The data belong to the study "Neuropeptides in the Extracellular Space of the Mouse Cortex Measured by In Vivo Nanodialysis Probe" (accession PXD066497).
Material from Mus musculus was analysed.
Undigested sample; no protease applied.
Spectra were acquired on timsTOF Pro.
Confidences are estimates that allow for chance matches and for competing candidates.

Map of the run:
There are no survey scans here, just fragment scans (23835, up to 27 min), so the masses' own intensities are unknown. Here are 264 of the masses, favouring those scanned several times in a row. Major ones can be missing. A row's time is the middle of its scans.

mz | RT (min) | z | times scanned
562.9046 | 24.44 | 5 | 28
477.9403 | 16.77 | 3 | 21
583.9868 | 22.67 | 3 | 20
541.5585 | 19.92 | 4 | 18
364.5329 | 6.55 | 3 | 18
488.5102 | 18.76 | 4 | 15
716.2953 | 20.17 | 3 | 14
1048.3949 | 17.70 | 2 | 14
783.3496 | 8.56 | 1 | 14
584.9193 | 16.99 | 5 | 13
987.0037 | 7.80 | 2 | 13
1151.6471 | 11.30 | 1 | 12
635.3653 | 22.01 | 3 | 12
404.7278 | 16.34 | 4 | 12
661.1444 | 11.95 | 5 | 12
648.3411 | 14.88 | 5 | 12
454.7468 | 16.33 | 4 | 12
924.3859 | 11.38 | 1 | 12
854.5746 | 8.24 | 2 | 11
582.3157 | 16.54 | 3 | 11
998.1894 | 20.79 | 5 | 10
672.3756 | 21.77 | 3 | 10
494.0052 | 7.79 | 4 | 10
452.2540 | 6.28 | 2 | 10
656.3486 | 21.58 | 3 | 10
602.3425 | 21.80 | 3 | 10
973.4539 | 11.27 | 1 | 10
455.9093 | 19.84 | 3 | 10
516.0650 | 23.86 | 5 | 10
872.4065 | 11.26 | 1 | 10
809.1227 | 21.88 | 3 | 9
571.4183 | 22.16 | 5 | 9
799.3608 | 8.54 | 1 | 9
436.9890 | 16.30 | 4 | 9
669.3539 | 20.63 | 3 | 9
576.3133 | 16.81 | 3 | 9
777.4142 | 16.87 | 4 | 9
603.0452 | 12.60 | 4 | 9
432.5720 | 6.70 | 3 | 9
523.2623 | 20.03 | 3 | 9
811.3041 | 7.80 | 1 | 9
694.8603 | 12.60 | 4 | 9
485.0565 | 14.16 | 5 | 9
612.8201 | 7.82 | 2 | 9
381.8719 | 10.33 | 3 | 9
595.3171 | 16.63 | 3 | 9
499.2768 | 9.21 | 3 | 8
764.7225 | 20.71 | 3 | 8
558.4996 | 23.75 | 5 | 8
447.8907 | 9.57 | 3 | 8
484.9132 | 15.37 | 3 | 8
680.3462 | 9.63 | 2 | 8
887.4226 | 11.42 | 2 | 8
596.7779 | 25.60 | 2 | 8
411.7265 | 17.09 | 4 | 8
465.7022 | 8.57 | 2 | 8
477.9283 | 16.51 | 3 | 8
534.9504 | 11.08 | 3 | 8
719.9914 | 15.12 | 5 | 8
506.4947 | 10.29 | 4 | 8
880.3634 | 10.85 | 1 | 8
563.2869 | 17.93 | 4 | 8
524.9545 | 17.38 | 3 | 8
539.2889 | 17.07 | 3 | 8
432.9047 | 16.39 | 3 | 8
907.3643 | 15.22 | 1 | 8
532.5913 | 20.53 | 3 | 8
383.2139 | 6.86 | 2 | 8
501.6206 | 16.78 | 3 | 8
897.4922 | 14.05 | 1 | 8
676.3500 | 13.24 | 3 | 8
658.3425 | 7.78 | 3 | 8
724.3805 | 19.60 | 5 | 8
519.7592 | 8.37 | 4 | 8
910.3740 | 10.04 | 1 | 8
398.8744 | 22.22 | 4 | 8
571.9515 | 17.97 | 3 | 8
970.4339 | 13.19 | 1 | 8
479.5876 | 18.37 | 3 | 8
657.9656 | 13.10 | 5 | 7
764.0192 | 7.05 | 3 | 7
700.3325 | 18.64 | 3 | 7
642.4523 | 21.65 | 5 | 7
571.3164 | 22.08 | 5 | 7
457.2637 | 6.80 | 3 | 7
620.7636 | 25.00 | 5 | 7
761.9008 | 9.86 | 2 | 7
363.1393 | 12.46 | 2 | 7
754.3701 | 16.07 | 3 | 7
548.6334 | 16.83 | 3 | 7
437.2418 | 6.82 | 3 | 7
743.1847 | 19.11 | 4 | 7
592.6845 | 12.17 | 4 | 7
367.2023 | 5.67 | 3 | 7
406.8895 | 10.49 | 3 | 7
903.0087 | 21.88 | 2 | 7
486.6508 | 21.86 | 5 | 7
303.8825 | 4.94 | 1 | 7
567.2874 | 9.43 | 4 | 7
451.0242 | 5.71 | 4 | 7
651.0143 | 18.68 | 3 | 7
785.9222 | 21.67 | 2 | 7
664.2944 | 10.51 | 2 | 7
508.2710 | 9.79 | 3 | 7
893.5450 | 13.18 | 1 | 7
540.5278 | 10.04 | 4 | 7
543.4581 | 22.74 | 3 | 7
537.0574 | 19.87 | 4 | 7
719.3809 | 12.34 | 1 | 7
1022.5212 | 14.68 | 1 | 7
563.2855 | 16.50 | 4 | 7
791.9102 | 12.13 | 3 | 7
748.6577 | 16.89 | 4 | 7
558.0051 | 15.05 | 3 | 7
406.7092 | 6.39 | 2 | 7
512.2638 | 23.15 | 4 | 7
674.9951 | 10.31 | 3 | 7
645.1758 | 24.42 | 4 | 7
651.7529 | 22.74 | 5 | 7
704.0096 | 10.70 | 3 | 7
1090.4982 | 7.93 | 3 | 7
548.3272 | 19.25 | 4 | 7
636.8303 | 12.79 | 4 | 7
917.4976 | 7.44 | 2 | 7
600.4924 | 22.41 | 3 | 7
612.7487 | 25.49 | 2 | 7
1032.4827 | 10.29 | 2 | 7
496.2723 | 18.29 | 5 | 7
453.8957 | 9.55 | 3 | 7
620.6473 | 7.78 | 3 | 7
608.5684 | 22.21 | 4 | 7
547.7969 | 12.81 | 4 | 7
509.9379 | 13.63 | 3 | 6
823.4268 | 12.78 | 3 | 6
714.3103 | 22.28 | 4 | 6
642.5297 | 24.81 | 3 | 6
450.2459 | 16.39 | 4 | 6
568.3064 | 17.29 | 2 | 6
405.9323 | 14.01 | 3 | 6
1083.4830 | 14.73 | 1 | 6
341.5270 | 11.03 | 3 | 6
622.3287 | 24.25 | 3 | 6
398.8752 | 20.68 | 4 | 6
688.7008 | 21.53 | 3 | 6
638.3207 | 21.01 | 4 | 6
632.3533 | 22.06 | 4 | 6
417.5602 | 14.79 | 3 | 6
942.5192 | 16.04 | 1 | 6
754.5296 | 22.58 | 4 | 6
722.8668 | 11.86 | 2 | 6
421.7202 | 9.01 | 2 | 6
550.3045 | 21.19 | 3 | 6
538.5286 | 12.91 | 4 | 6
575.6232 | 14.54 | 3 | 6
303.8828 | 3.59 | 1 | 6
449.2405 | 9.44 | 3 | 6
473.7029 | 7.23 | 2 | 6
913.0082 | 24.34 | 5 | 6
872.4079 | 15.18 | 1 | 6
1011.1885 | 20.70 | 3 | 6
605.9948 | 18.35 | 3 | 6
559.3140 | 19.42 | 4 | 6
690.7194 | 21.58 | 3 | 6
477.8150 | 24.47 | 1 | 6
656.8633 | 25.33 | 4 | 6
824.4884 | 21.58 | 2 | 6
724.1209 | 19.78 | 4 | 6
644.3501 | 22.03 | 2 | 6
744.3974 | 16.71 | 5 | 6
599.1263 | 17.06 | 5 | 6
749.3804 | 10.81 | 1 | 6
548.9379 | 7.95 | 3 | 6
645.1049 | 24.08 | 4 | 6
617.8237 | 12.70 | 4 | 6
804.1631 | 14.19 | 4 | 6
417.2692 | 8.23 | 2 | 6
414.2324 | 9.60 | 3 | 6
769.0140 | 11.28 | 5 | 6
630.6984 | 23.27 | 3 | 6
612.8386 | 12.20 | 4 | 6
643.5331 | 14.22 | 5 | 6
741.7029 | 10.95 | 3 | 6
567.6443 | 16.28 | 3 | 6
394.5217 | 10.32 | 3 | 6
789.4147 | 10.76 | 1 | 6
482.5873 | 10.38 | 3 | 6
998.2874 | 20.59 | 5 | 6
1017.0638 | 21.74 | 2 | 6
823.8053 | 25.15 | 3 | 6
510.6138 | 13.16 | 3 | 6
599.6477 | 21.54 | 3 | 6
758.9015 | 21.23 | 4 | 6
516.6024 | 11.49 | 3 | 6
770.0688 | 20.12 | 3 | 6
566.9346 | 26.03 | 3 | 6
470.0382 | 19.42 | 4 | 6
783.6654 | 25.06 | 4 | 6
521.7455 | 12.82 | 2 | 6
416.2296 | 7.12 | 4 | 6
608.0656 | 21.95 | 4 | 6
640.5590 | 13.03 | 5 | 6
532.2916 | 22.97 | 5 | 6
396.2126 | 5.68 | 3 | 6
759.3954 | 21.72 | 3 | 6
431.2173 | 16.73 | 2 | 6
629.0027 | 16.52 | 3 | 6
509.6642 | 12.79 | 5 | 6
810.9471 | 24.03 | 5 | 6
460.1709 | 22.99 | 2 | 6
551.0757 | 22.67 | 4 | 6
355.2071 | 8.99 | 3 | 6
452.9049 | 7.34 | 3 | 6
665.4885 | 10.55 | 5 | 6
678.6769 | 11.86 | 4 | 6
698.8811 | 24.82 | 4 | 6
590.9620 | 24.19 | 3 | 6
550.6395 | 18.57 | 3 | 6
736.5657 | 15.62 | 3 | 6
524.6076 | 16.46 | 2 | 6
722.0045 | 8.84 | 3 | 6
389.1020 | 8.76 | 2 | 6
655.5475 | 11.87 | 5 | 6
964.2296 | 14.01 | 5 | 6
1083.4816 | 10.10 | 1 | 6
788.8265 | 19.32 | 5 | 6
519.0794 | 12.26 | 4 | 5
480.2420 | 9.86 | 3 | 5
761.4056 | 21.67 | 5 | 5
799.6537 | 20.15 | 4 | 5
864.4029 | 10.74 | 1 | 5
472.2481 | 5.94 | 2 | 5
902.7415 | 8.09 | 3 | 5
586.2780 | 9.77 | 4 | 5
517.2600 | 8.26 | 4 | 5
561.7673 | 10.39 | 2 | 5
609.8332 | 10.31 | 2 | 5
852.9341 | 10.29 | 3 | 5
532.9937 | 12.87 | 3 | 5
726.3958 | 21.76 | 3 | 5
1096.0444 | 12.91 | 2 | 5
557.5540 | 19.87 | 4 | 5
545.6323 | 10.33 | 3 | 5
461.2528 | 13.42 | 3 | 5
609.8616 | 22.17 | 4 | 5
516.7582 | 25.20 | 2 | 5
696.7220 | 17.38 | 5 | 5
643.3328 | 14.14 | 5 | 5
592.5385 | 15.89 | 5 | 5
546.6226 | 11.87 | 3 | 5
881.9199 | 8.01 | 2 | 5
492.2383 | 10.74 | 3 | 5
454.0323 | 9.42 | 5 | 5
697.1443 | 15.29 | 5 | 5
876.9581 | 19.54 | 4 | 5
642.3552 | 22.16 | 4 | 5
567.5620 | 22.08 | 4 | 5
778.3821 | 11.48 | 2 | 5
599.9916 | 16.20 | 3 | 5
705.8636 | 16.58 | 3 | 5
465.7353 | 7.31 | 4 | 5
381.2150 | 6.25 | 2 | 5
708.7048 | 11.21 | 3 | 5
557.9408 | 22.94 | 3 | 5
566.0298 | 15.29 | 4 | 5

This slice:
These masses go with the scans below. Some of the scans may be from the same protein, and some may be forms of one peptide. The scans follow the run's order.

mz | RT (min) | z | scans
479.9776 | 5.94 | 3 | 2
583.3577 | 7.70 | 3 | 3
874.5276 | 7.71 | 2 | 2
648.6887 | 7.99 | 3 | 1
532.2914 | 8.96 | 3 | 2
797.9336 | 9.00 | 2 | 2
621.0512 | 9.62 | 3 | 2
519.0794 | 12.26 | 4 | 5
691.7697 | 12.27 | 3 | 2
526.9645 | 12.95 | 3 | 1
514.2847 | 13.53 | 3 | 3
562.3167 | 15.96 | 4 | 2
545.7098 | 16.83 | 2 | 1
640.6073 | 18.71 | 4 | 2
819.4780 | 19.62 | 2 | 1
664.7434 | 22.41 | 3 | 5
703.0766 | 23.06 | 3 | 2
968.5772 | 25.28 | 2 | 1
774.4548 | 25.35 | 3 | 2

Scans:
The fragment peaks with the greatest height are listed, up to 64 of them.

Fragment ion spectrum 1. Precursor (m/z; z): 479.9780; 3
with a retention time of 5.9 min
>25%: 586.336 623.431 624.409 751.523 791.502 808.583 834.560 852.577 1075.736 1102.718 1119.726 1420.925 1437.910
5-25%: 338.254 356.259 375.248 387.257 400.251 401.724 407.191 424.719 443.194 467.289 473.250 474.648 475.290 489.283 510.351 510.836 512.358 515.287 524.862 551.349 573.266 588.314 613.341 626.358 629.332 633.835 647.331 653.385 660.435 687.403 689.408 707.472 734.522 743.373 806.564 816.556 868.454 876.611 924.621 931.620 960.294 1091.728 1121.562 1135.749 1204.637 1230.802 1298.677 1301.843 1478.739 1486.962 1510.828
Sequence: KLRPKKTPAVKAT (99%)
Protein: ATP synthase F(0) complex subunit k, mitochondrial (Atp5mk, Q78IK2)
Assigned peaks:
m/z 400.251: y4-H2O
m/z 510.351: RPKK internal
m/z 510.836: b9 2+
m/z 623.431: b5
m/z 624.409: b11 2+
m/z 687.403: y7
m/z 751.523: b6
m/z 834.560: b7-H2O
m/z 852.577: b7
m/z 931.620: b8-H2O
m/z 1091.728: a10
m/z 1102.718: b10-NH3
m/z 1119.726: b10
m/z 1230.802: b11-NH3
m/z 1301.843: b12-NH3
m/z 1437.910: precursor

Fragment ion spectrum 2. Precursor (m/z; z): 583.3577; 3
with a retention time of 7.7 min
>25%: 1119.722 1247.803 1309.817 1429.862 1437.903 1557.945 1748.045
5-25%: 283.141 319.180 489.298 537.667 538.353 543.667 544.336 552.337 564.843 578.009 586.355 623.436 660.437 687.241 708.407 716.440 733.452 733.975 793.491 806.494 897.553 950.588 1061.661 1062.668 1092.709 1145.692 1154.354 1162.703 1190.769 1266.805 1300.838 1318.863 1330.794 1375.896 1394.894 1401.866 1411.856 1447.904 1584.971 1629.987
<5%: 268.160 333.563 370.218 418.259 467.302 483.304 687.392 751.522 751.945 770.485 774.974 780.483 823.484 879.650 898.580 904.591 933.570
Against scan 1, this peptide measures about 310.14 Da heavier. The peaks in common include that scan's y7. Moved by the same mass: that scan's b5 to 933.570 (b7 here), b6 to 1061.661 (b8 here), b7 to 1162.703 (b9 here), b10 to 1429.862 (b12 here).
Sequence: YFKLRPKKTPAVKAT (99%)
Protein: ATP synthase F(0) complex subunit k, mitochondrial (Atp5mk, Q78IK2)
Assigned peaks:
m/z 283.141: a2
m/z 418.259: y4
m/z 489.298: y5
m/z 586.355: y6
m/z 687.392: y7
m/z 708.407: b5
m/z 770.485: b13-H2O 2+
m/z 806.494: b14-NH3 2+
m/z 933.570: b7
m/z 1061.661: b8
m/z 1062.668: b8 isotope
m/z 1145.692: b9-NH3
m/z 1162.703: b9
m/z 1309.817: y12
m/z 1330.794: b11
m/z 1401.866: a12
m/z 1411.856: b12-H2O
m/z 1429.862: b12
m/z 1437.903: y13
m/z 1557.945: b13
m/z 1584.971: y14
m/z 1748.045: precursor

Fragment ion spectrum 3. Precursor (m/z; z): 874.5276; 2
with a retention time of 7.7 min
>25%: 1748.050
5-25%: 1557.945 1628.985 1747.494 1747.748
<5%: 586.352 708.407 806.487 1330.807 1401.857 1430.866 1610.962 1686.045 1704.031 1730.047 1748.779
Same neutral mass as scan 2, at another charge and at about the same time. Shared peaks include that scan's b5, b11, b13 and y6.
Sequence: YFKLRPKKTPAVKAT (90%)
Protein: ATP synthase F(0) complex subunit k, mitochondrial (Atp5mk, Q78IK2)
Assigned peaks:
m/z 586.352: y6
m/z 708.407: b5
m/z 806.487: b14-NH3 2+
m/z 1330.807: b11
m/z 1557.945: b13
m/z 1610.962: b14-H2O
m/z 1628.985: b14
m/z 1748.050: precursor

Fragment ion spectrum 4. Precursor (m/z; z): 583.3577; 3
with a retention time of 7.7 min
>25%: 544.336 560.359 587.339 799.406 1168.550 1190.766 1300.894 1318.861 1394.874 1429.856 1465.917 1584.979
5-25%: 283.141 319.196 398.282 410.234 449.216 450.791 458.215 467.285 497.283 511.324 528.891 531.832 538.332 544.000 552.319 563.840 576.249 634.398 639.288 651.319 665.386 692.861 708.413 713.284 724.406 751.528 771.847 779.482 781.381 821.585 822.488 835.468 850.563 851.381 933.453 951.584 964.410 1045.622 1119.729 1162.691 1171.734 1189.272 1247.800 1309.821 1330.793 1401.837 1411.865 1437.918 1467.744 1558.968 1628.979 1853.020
Same precursor as scan 2 and at about the same time. Recurring here: scan 2's b5, b9, b11, b12, y12, y13 and y14.
Sequence: YFKLRPKKTPAVKAT (99%)
Protein: ATP synthase F(0) complex subunit k, mitochondrial (Atp5mk, Q78IK2)
Assigned peaks:
m/z 283.141: a2
m/z 319.196: y3
m/z 398.282: KLR internal
m/z 467.285: b7 2+
m/z 552.319: b4
m/z 708.413: b5
m/z 779.482: b13 2+
m/z 1162.691: b9
m/z 1309.821: y12
m/z 1330.793: b11
m/z 1411.865: b12-H2O
m/z 1429.856: b12
m/z 1437.918: y13
m/z 1584.979: y14
m/z 1628.979: b14

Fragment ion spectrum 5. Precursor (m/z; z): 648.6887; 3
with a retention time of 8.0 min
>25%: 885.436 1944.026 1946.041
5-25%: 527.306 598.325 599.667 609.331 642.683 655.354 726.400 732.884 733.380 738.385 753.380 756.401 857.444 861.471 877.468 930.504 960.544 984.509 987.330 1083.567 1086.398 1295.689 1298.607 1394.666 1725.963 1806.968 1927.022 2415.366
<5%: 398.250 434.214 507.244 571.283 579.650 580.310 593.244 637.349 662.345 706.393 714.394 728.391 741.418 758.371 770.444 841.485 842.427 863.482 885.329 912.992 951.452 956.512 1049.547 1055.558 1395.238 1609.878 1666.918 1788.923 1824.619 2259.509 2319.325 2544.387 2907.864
Sequence: RIQEAGTEVVKAKAGAGSAT (99%)
Protein: Malate dehydrogenase, mitochondrial (Mdh2, P08249)
Assigned peaks:
m/z 398.250: b3
m/z 434.214: b8-H2O 2+
m/z 580.310: b5-H2O
m/z 598.325: b5
m/z 637.349: b6-H2O
m/z 642.683: precursor-H2O 3+
m/z 655.354: b6
m/z 662.345: y8
m/z 733.380: y9
m/z 738.385: b7-H2O
m/z 741.418: b14 2+
m/z 756.401: b7
m/z 857.444: a8
m/z 861.471: y10
m/z 877.468: b18 2+
m/z 885.436: b8
m/z 912.992: b19 2+
m/z 956.512: a9
m/z 960.544: y11
m/z 984.509: b9
m/z 1083.567: b10
m/z 1609.878: b16
m/z 1666.918: b17
m/z 1806.968: b19-H2O
m/z 1944.026: precursor

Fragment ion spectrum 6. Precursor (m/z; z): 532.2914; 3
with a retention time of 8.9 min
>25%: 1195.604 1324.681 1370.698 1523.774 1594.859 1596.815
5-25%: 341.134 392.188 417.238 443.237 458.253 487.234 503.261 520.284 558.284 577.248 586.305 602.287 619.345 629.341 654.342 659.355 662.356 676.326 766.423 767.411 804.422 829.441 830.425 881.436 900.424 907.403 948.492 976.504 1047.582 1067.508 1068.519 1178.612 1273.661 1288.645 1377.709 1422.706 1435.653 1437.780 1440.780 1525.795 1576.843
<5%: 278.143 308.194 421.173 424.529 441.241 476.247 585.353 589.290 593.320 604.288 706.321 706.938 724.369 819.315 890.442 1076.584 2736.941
Sequence: ASIKKGEDFVKNMK (99%)
Protein: Malate dehydrogenase, mitochondrial (Mdh2, P08249)
Assigned peaks:
m/z 392.188: y3
m/z 503.261: y4-NH3
m/z 520.284: y4
m/z 589.290: y10-H2O 2+
m/z 593.320: b11-H2O 2+
m/z 619.345: y5
m/z 659.355: b12 2+
m/z 662.356: y11 2+
m/z 766.423: y6
m/z 829.441: b8
m/z 881.436: y7
m/z 976.504: b9
m/z 1067.508: y9
m/z 1195.604: y10
m/z 1594.859: precursor

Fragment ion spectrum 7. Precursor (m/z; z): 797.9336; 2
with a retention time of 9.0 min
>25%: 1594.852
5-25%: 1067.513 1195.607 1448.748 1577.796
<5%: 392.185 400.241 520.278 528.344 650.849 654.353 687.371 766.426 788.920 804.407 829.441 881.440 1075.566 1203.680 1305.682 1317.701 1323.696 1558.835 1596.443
The same neutral mass as scan 6, at another charge and at about the same time. The peaks in common include scan 6's b8, y4, y6, y7, y9 and y10.
Sequence: ASIKKGEDFVKNMK (99%)
Protein: Malate dehydrogenase, mitochondrial (Mdh2, P08249)
Assigned peaks:
m/z 520.278: y4
m/z 528.344: b5
m/z 650.849: b12-NH3 2+
m/z 766.426: y6
m/z 788.920: precursor-H2O 2+
m/z 829.441: b8
m/z 881.440: y7
m/z 1067.513: y9
m/z 1075.566: b10
m/z 1195.607: y10
m/z 1203.680: b11
m/z 1305.682: y11-H2O
m/z 1317.701: b12
m/z 1323.696: y11
m/z 1448.748: b13
m/z 1594.852: precursor

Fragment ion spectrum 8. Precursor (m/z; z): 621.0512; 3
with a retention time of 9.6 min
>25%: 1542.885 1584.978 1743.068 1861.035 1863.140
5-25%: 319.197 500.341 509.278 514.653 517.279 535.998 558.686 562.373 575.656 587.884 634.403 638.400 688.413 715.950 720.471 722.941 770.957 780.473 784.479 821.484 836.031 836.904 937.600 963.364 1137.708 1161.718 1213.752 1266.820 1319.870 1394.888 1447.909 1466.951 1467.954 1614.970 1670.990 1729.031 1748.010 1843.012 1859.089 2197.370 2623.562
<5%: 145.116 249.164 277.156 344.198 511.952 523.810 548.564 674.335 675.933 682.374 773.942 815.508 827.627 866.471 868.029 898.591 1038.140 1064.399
Relative to scan 4, the neutral mass is about 113.08 Da heavier. Recurring here: scan 4's y3 and y14. Shifted by that mass, divided by the ion's charge: that scan's b13 2+ to 836.031 (b14 2+ here).
Sequence: LYFKLRPKKTPAVKAT (90%)
Protein: ATP synthase F(0) complex subunit k, mitochondrial (Atp5mk, Q78IK2)
Assigned peaks:
m/z 249.164: a2
m/z 277.156: b2
m/z 319.197: y3
m/z 587.884: b9 2+
m/z 638.400: b10 2+
m/z 784.479: y14-NH3 2+
m/z 815.508: y8
m/z 836.031: b14 2+
m/z 1584.978: y14

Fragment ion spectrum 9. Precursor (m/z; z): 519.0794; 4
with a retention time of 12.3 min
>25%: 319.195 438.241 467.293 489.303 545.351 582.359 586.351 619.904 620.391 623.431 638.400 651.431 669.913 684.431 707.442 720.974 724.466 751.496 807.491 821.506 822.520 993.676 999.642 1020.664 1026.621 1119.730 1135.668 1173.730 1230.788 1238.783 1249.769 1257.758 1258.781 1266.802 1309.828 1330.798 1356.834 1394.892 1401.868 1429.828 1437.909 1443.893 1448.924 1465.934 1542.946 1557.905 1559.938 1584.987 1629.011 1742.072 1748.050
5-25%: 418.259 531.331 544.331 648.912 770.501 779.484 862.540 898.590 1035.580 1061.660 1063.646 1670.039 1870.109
Compared with scan 2, this peptide measures about 325.24 Da heavier. The peaks in common include that scan's y4, y6, y12 and y13. Moved by the same mass: scan 2's b7 to 1258.781 (b10 here).
Sequence: LVLYFKLRPKKTPAVKAT (99%)
Protein: ATP synthase F(0) complex subunit k, mitochondrial (Atp5mk, Q78IK2)
Assigned peaks:
m/z 319.195: y3
m/z 418.259: y4
m/z 489.303: b4
m/z 586.351: y6
m/z 1258.781: b10
m/z 1309.828: y12
m/z 1437.909: y13
m/z 1584.987: b13
m/z 1748.050: y15

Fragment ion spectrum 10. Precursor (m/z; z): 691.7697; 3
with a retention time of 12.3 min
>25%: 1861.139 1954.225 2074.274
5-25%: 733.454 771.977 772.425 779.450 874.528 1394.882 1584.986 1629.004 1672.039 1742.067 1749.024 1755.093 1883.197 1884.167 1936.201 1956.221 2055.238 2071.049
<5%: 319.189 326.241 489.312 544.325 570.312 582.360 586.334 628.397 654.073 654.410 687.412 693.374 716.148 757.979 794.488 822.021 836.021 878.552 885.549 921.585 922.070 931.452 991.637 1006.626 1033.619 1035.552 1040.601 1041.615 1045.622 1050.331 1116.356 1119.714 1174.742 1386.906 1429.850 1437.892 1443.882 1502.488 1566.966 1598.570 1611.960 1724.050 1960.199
The same neutral mass as scan 9, in a different charge state and at about the same time. Shared peaks include that scan's b4, b13 and y13.
Sequence: LVLYFKLRPKKTPAVKAT (99%)
Protein: ATP synthase F(0) complex subunit k, mitochondrial (Atp5mk, Q78IK2)
Assigned peaks:
m/z 326.241: b3
m/z 489.312: b4
m/z 654.073: y17 3+
m/z 654.410: y17 3+ isotope
m/z 687.412: y7
m/z 874.528: y15 2+
m/z 922.070: y16-H2O 2+
m/z 1386.906: b11
m/z 1437.892: y13
m/z 1566.966: b13-H2O
m/z 1584.986: b13
m/z 1755.093: b15
m/z 1861.139: y16
m/z 1883.197: b16
m/z 1936.201: b17-H2O
m/z 1954.225: b17
m/z 1960.199: y17

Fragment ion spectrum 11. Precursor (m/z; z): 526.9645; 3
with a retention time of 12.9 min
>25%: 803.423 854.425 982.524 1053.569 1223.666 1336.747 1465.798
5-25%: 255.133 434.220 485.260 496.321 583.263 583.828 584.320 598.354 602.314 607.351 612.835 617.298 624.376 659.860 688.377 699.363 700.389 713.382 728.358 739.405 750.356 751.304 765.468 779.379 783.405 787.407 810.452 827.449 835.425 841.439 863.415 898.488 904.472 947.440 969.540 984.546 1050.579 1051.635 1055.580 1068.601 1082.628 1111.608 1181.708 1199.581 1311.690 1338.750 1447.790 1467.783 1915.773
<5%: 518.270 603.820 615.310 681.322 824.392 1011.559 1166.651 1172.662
Sequence: IEIGLAKDDQLKVH (99%)
Protein: Eukaryotic translation initiation factor 1 (Eif1, P48024)
Assigned peaks:
m/z 496.321: y4
m/z 518.270: y9-H2O 2+
m/z 583.828: y10 2+
m/z 603.820: y11-NH3 2+
m/z 607.351: y5-NH3
m/z 624.376: y5
m/z 739.405: y6
m/z 854.425: y7
m/z 982.524: y8
m/z 1053.569: y9
m/z 1166.651: y10
m/z 1223.666: y11
m/z 1336.747: y12
m/z 1447.790: y13-H2O
m/z 1465.798: y13

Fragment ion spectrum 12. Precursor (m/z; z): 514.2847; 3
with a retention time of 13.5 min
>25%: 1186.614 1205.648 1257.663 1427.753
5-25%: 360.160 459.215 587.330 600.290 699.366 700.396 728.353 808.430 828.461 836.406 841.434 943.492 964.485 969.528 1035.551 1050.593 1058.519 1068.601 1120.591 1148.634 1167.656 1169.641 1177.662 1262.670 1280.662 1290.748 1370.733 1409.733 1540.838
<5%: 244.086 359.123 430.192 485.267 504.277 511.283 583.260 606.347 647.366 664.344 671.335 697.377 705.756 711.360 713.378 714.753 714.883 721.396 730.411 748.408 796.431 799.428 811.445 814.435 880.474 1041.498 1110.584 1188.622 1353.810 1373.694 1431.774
Sequence: IGLAKDDQLKVHGF (99%)
Protein: Eukaryotic translation initiation factor 1 (Eif1, P48024)
Assigned peaks:
m/z 360.160: y3
m/z 430.192: AKDD internal
m/z 485.267: DQLK internal
m/z 587.330: y5
m/z 713.378: b7
m/z 811.445: y7-NH3
m/z 828.461: y7
m/z 841.434: b8
m/z 943.492: y8
m/z 1041.498: y9-NH3
m/z 1058.519: y9
m/z 1186.614: y10
m/z 1370.733: y12
m/z 1409.733: y13-H2O
m/z 1427.753: y13
m/z 1540.838: precursor

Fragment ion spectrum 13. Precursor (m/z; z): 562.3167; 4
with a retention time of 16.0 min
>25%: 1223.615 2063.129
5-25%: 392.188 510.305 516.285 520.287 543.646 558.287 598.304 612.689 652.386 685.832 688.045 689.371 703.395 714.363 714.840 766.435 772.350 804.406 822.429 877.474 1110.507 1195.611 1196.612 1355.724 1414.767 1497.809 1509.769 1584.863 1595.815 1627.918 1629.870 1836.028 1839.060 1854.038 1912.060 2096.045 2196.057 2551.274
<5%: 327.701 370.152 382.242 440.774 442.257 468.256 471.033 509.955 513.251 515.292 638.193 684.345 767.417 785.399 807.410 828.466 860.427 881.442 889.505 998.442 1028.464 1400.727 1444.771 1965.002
Compared with scan 7, this peptide measures about 651.39 Da heavier. The peaks in common include that scan's y4, y6, y7 and y10.
Sequence: AIPELKASIKKGEDFVKNMK (90%)
Protein: Malate dehydrogenase, mitochondrial (Mdh2, P08249)
Assigned peaks:
m/z 392.188: y3
m/z 516.285: y18 4+
m/z 520.287: y4
m/z 598.304: y10 2+
m/z 612.689: y16 3+
m/z 652.386: b6
m/z 688.045: y18 3+
m/z 766.435: y6
m/z 881.442: y7
m/z 1195.611: y10
m/z 1627.918: b15
m/z 1836.028: y16

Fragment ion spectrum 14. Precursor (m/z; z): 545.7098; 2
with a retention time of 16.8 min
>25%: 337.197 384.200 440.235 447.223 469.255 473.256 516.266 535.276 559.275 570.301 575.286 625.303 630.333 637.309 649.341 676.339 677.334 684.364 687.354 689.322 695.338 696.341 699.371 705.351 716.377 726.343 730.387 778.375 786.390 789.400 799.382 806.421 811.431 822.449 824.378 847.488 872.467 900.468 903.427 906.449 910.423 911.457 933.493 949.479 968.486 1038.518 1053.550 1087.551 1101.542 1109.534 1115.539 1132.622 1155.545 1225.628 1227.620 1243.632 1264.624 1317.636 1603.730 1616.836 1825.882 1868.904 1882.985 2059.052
Sequence: no reliable match

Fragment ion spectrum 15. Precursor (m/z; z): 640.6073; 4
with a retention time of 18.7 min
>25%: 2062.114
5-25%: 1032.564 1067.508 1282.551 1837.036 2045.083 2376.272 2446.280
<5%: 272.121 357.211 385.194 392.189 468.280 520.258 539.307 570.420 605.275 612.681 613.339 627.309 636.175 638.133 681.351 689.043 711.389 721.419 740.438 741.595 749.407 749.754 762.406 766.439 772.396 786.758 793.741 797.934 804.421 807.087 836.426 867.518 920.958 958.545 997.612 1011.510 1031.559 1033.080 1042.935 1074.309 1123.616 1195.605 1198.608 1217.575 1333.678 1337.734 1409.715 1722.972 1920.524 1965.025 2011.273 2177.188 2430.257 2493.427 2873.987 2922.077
Compared with scan 13, this peptide measures about 313.16 Da heavier. The peaks in common include that scan's y3, y10 and y16 3+.
Sequence: IAEAIPELKASIKKGEDFVKNMK (90%)
Protein: Malate dehydrogenase, mitochondrial (Mdh2, P08249)
Assigned peaks:
m/z 272.121: AEA internal
m/z 392.189: y3
m/z 468.280: PELK internal
m/z 612.681: y16 3+
m/z 749.407: y6-NH3
m/z 762.406: y13 2+
m/z 797.934: y14 2+
m/z 1031.559: y18 2+
m/z 1067.508: y9
m/z 1123.616: b11
m/z 1195.605: y10
m/z 1722.972: y15
m/z 1965.025: y17
m/z 2045.083: y18-NH3
m/z 2062.114: y18
m/z 2446.280: y22

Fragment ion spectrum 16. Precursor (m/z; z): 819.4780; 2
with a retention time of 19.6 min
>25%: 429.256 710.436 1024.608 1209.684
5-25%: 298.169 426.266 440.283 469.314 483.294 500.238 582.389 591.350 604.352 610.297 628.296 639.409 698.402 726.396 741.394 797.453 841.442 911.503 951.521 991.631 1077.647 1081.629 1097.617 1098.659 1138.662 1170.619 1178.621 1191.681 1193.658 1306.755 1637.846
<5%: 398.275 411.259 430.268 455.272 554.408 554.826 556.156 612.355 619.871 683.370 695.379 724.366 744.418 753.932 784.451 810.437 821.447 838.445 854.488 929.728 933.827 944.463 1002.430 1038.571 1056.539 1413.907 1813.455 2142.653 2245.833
Sequence: AKVAVLGASGGIGQPLSL (99%)
Protein: Malate dehydrogenase, mitochondrial (Mdh2, P08249)
Assigned peaks:
m/z 398.275: KVAV internal
m/z 411.259: y4-H2O
m/z 469.314: b5
m/z 582.389: b6
m/z 639.409: b7
m/z 753.932: b17 2+
m/z 784.451: y8
m/z 1024.608: b12
m/z 1081.629: b13
m/z 1191.681: b14-H2O
m/z 1209.684: b14
m/z 1306.755: b15

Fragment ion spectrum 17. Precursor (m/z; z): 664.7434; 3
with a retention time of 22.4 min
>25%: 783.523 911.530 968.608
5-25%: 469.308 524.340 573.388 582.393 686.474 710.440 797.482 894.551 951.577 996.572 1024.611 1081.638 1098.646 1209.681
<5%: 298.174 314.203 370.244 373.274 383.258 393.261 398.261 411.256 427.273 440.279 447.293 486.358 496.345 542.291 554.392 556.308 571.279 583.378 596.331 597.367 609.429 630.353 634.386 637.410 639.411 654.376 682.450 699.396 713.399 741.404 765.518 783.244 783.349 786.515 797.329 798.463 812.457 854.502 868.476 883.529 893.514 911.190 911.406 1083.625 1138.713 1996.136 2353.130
Relative to scan 16, the neutral mass is about 354.27 Da heavier. Shared peaks include that scan's b5, b6, b7, b12, b13 and b14. Moved by the same mass: scan 16's y8 to 1138.713 (y11 here).
Sequence: AKVAVLGASGGIGQPLSLLLK (99%)
Protein: Malate dehydrogenase, mitochondrial (Mdh2, P08249)
Assigned peaks:
m/z 298.174: PLS internal
m/z 314.203: LSL internal
m/z 370.244: b4
m/z 373.274: y3
m/z 383.258: y7-H2O 2+
m/z 411.256: PLSL internal
m/z 447.293: y8-H2O 2+
m/z 469.308: b5
m/z 486.358: y4
m/z 524.340: PLSLL internal
m/z 573.388: y5
m/z 582.393: b6
m/z 596.331: b14-H2O 2+
m/z 639.411: b7
m/z 682.450: a8
m/z 686.474: y6
m/z 710.440: b8
m/z 765.518: y7-H2O
m/z 783.523: y7
m/z 797.482: b9
m/z 854.502: b10
m/z 883.529: a11
m/z 893.514: b11-H2O
m/z 894.551: y8-NH3
m/z 911.530: b11
m/z 951.577: y9-NH3
m/z 968.608: y9
m/z 1024.611: b12
m/z 1081.638: b13
m/z 1138.713: y11
m/z 1209.681: b14

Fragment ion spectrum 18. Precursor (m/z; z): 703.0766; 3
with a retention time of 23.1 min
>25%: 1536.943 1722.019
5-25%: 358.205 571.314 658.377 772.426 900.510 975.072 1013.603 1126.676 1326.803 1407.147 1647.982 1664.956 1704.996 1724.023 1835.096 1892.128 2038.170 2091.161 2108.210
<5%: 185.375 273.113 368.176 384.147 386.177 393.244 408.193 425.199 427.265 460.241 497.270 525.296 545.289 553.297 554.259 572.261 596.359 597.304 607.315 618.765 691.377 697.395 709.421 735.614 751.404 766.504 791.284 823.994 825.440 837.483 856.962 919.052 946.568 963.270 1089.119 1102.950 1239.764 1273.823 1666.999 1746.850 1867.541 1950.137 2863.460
Sequence: ASGGIGQPLSLLLKNSPLVSR (99%)
Protein: Malate dehydrogenase, mitochondrial (Mdh2, P08249)
Assigned peaks:
m/z 273.113: b4
m/z 554.259: b7-NH3
m/z 658.377: y6
m/z 697.395: precursor-NH3 3+
m/z 772.426: y7
m/z 823.994: y15-H2O 2+
m/z 900.510: y8
m/z 946.568: y18 2+
m/z 975.072: y19 2+
m/z 1013.603: y9
m/z 1126.676: y10
m/z 1239.764: y11
m/z 1326.803: y12
m/z 1536.943: y14
m/z 1647.982: y15-NH3
m/z 1704.996: y16-NH3
m/z 1722.019: y16
m/z 1835.096: y17
m/z 1892.128: y18

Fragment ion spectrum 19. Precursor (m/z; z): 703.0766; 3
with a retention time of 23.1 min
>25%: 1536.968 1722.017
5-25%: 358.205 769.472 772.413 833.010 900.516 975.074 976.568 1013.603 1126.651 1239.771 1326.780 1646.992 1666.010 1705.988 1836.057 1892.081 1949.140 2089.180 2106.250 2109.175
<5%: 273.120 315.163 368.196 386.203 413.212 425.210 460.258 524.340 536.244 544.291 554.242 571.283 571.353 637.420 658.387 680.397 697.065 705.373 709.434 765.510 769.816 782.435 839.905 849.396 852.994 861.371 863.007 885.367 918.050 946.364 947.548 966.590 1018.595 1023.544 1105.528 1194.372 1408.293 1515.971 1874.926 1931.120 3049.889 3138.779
Same precursor as scan 18 and at about the same time. Recurring here: that scan's y7, y8, y9, y11, y12, y14, y16 and y19 2+.
Sequence: ASGGIGQPLSLLLKNSPLVSR (99%)
Protein: Malate dehydrogenase, mitochondrial (Mdh2, P08249)
Assigned peaks:
m/z 273.120: b4
m/z 315.163: SGGI internal
m/z 358.205: a5
m/z 368.196: b5-H2O
m/z 386.203: b5
m/z 425.210: b6-H2O
m/z 524.340: PLSLL internal
m/z 571.283: b7
m/z 571.353: y5
m/z 637.420: PLSLLL internal
m/z 658.387: y6
m/z 697.065: precursor-H2O 3+
m/z 772.413: y7
m/z 833.010: y15 2+
m/z 852.994: y16-NH3 2+
m/z 900.516: y8
m/z 918.050: y17 2+
m/z 975.074: y19 2+
m/z 1013.603: y9
m/z 1018.595: y20 2+
m/z 1239.771: y11
m/z 1326.780: y12
m/z 1536.968: y14
m/z 1646.992: y15-H2O
m/z 1722.017: y16
m/z 1931.120: y19-H2O
m/z 1949.140: y19

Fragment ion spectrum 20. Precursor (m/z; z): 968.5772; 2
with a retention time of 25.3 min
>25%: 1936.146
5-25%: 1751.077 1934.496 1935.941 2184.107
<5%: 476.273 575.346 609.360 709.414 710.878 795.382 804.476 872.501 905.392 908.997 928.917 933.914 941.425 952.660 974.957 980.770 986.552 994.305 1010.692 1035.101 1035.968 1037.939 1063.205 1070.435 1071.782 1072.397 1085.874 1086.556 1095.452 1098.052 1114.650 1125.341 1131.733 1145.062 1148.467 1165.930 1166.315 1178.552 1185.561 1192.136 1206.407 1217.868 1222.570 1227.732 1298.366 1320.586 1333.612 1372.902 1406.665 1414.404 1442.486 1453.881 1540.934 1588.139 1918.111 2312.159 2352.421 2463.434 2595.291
Sequence: GQPLSLLLKNSPLVSRLT (90%)
Protein: Malate dehydrogenase, mitochondrial (Mdh2, P08249)
Assigned peaks:
m/z 476.273: y4
m/z 575.346: y5
m/z 709.414: b7
m/z 872.501: y8
m/z 986.552: y9
m/z 1114.650: y10
m/z 1227.732: y11
m/z 1453.881: y13
m/z 1540.934: y14
m/z 1751.077: y16
m/z 1936.146: precursor

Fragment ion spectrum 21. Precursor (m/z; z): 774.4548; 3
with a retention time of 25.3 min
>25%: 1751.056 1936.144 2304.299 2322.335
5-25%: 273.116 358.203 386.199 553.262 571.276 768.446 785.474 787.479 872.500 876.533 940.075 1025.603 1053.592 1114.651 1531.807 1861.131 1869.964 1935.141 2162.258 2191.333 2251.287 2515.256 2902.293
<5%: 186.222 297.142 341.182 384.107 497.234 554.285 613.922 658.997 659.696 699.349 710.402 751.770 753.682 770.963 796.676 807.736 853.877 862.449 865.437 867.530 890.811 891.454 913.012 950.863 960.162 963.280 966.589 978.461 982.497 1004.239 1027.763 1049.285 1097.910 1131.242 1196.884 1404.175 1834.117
Relative to scan 18, the neutral mass is about 214.13 Da heavier. Shared peaks include scan 18's b4. Shifted by that mass: that scan's y6 to 872.500 (y8 here), y8 to 1114.651 (y10 here), y14 to 1751.056 (y16 here), y16 to 1936.144 (y18 here).
Sequence: ASGGIGQPLSLLLKNSPLVSRLT (90%)
Protein: Malate dehydrogenase, mitochondrial (Mdh2, P08249)
Assigned peaks:
m/z 273.116: b4
m/z 358.203: a5
m/z 386.199: b5
m/z 553.262: b7-H2O
m/z 571.276: b7
m/z 768.446: precursor-H2O 3+
m/z 770.963: y14 2+
m/z 785.474: y7
m/z 867.530: y16-NH3 2+
m/z 872.500: y8
m/z 940.075: y17 2+
m/z 1114.651: y10
m/z 1751.056: y16
m/z 1861.131: y17-H2O
m/z 1936.144: y18

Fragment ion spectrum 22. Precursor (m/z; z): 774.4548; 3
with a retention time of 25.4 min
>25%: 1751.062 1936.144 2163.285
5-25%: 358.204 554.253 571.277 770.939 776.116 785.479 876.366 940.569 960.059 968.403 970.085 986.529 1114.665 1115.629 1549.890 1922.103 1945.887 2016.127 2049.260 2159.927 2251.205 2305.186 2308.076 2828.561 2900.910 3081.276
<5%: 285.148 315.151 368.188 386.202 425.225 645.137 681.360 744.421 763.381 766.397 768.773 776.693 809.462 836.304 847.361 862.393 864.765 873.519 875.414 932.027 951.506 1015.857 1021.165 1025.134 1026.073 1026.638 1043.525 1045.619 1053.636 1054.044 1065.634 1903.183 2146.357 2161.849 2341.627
Same precursor as scan 21 and at about the same time. Shared peaks include that scan's b5, b7, y7, y10, y16 and y18.
Sequence: ASGGIGQPLSLLLKNSPLVSRLT (90%)
Protein: Malate dehydrogenase, mitochondrial (Mdh2, P08249)
Assigned peaks:
m/z 368.188: b5-H2O
m/z 386.202: b5
m/z 554.253: b7-NH3
m/z 571.277: b7
m/z 768.773: precursor-NH3 3+
m/z 785.479: y7
m/z 960.059: y18-NH3 2+
m/z 1025.134: y19 2+
m/z 1053.636: y20 2+
m/z 1114.665: y10
m/z 1751.062: y16
m/z 1936.144: y18
m/z 2049.260: y19
m/z 2163.285: y21

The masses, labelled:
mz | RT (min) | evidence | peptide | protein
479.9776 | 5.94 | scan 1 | KLRPKKTPAVKAT | Atp5mk
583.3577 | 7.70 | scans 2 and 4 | YFKLRPKKTPAVKAT | Atp5mk
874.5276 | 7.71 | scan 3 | YFKLRPKKTPAVKAT | Atp5mk
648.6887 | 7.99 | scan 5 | RIQEAGTEVVKAKAGAGSAT | Mdh2
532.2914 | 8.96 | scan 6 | ASIKKGEDFVKNMK | Mdh2
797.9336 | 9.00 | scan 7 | ASIKKGEDFVKNMK | Mdh2
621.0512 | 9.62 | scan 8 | LYFKLRPKKTPAVKAT | Atp5mk
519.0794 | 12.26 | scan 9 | LVLYFKLRPKKTPAVKAT | Atp5mk
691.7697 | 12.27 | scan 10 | LVLYFKLRPKKTPAVKAT | Atp5mk
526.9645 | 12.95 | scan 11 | IEIGLAKDDQLKVH | Eif1
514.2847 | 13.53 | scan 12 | IGLAKDDQLKVHGF | Eif1
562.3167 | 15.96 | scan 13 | AIPELKASIKKGEDFVKNMK | Mdh2
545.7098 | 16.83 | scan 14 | unlabelled | -
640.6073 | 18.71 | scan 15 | IAEAIPELKASIKKGEDFVKNMK | Mdh2
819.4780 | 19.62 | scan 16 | AKVAVLGASGGIGQPLSL | Mdh2
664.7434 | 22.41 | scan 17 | AKVAVLGASGGIGQPLSLLLK | Mdh2
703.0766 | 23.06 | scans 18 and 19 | ASGGIGQPLSLLLKNSPLVSR | Mdh2
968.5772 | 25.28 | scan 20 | GQPLSLLLKNSPLVSRLT | Mdh2
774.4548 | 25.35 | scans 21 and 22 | ASGGIGQPLSLLLKNSPLVSRLT | Mdh2

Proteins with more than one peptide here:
- Scans 1, 2, 3, 4, 8, 9 and 10: 4 peptides of ATP synthase F(0) complex subunit k, mitochondrial (Atp5mk, Q78IK2). These scans cover residues 41-58 of its 58 residues.
- Scans 5, 6, 7, 13, 15, 16, 17, 18, 19, 20, 21 and 22: 9 peptides of Malate dehydrogenase, mitochondrial (Mdh2, P08249). These scans cover residues 25-54, 229-248 and 316-338 of its 338 residues.
- Scans 11 and 12: 2 peptides of Eukaryotic translation initiation factor 1 (Eif1, P48024). These scans cover residues 98-113 of its 113 residues.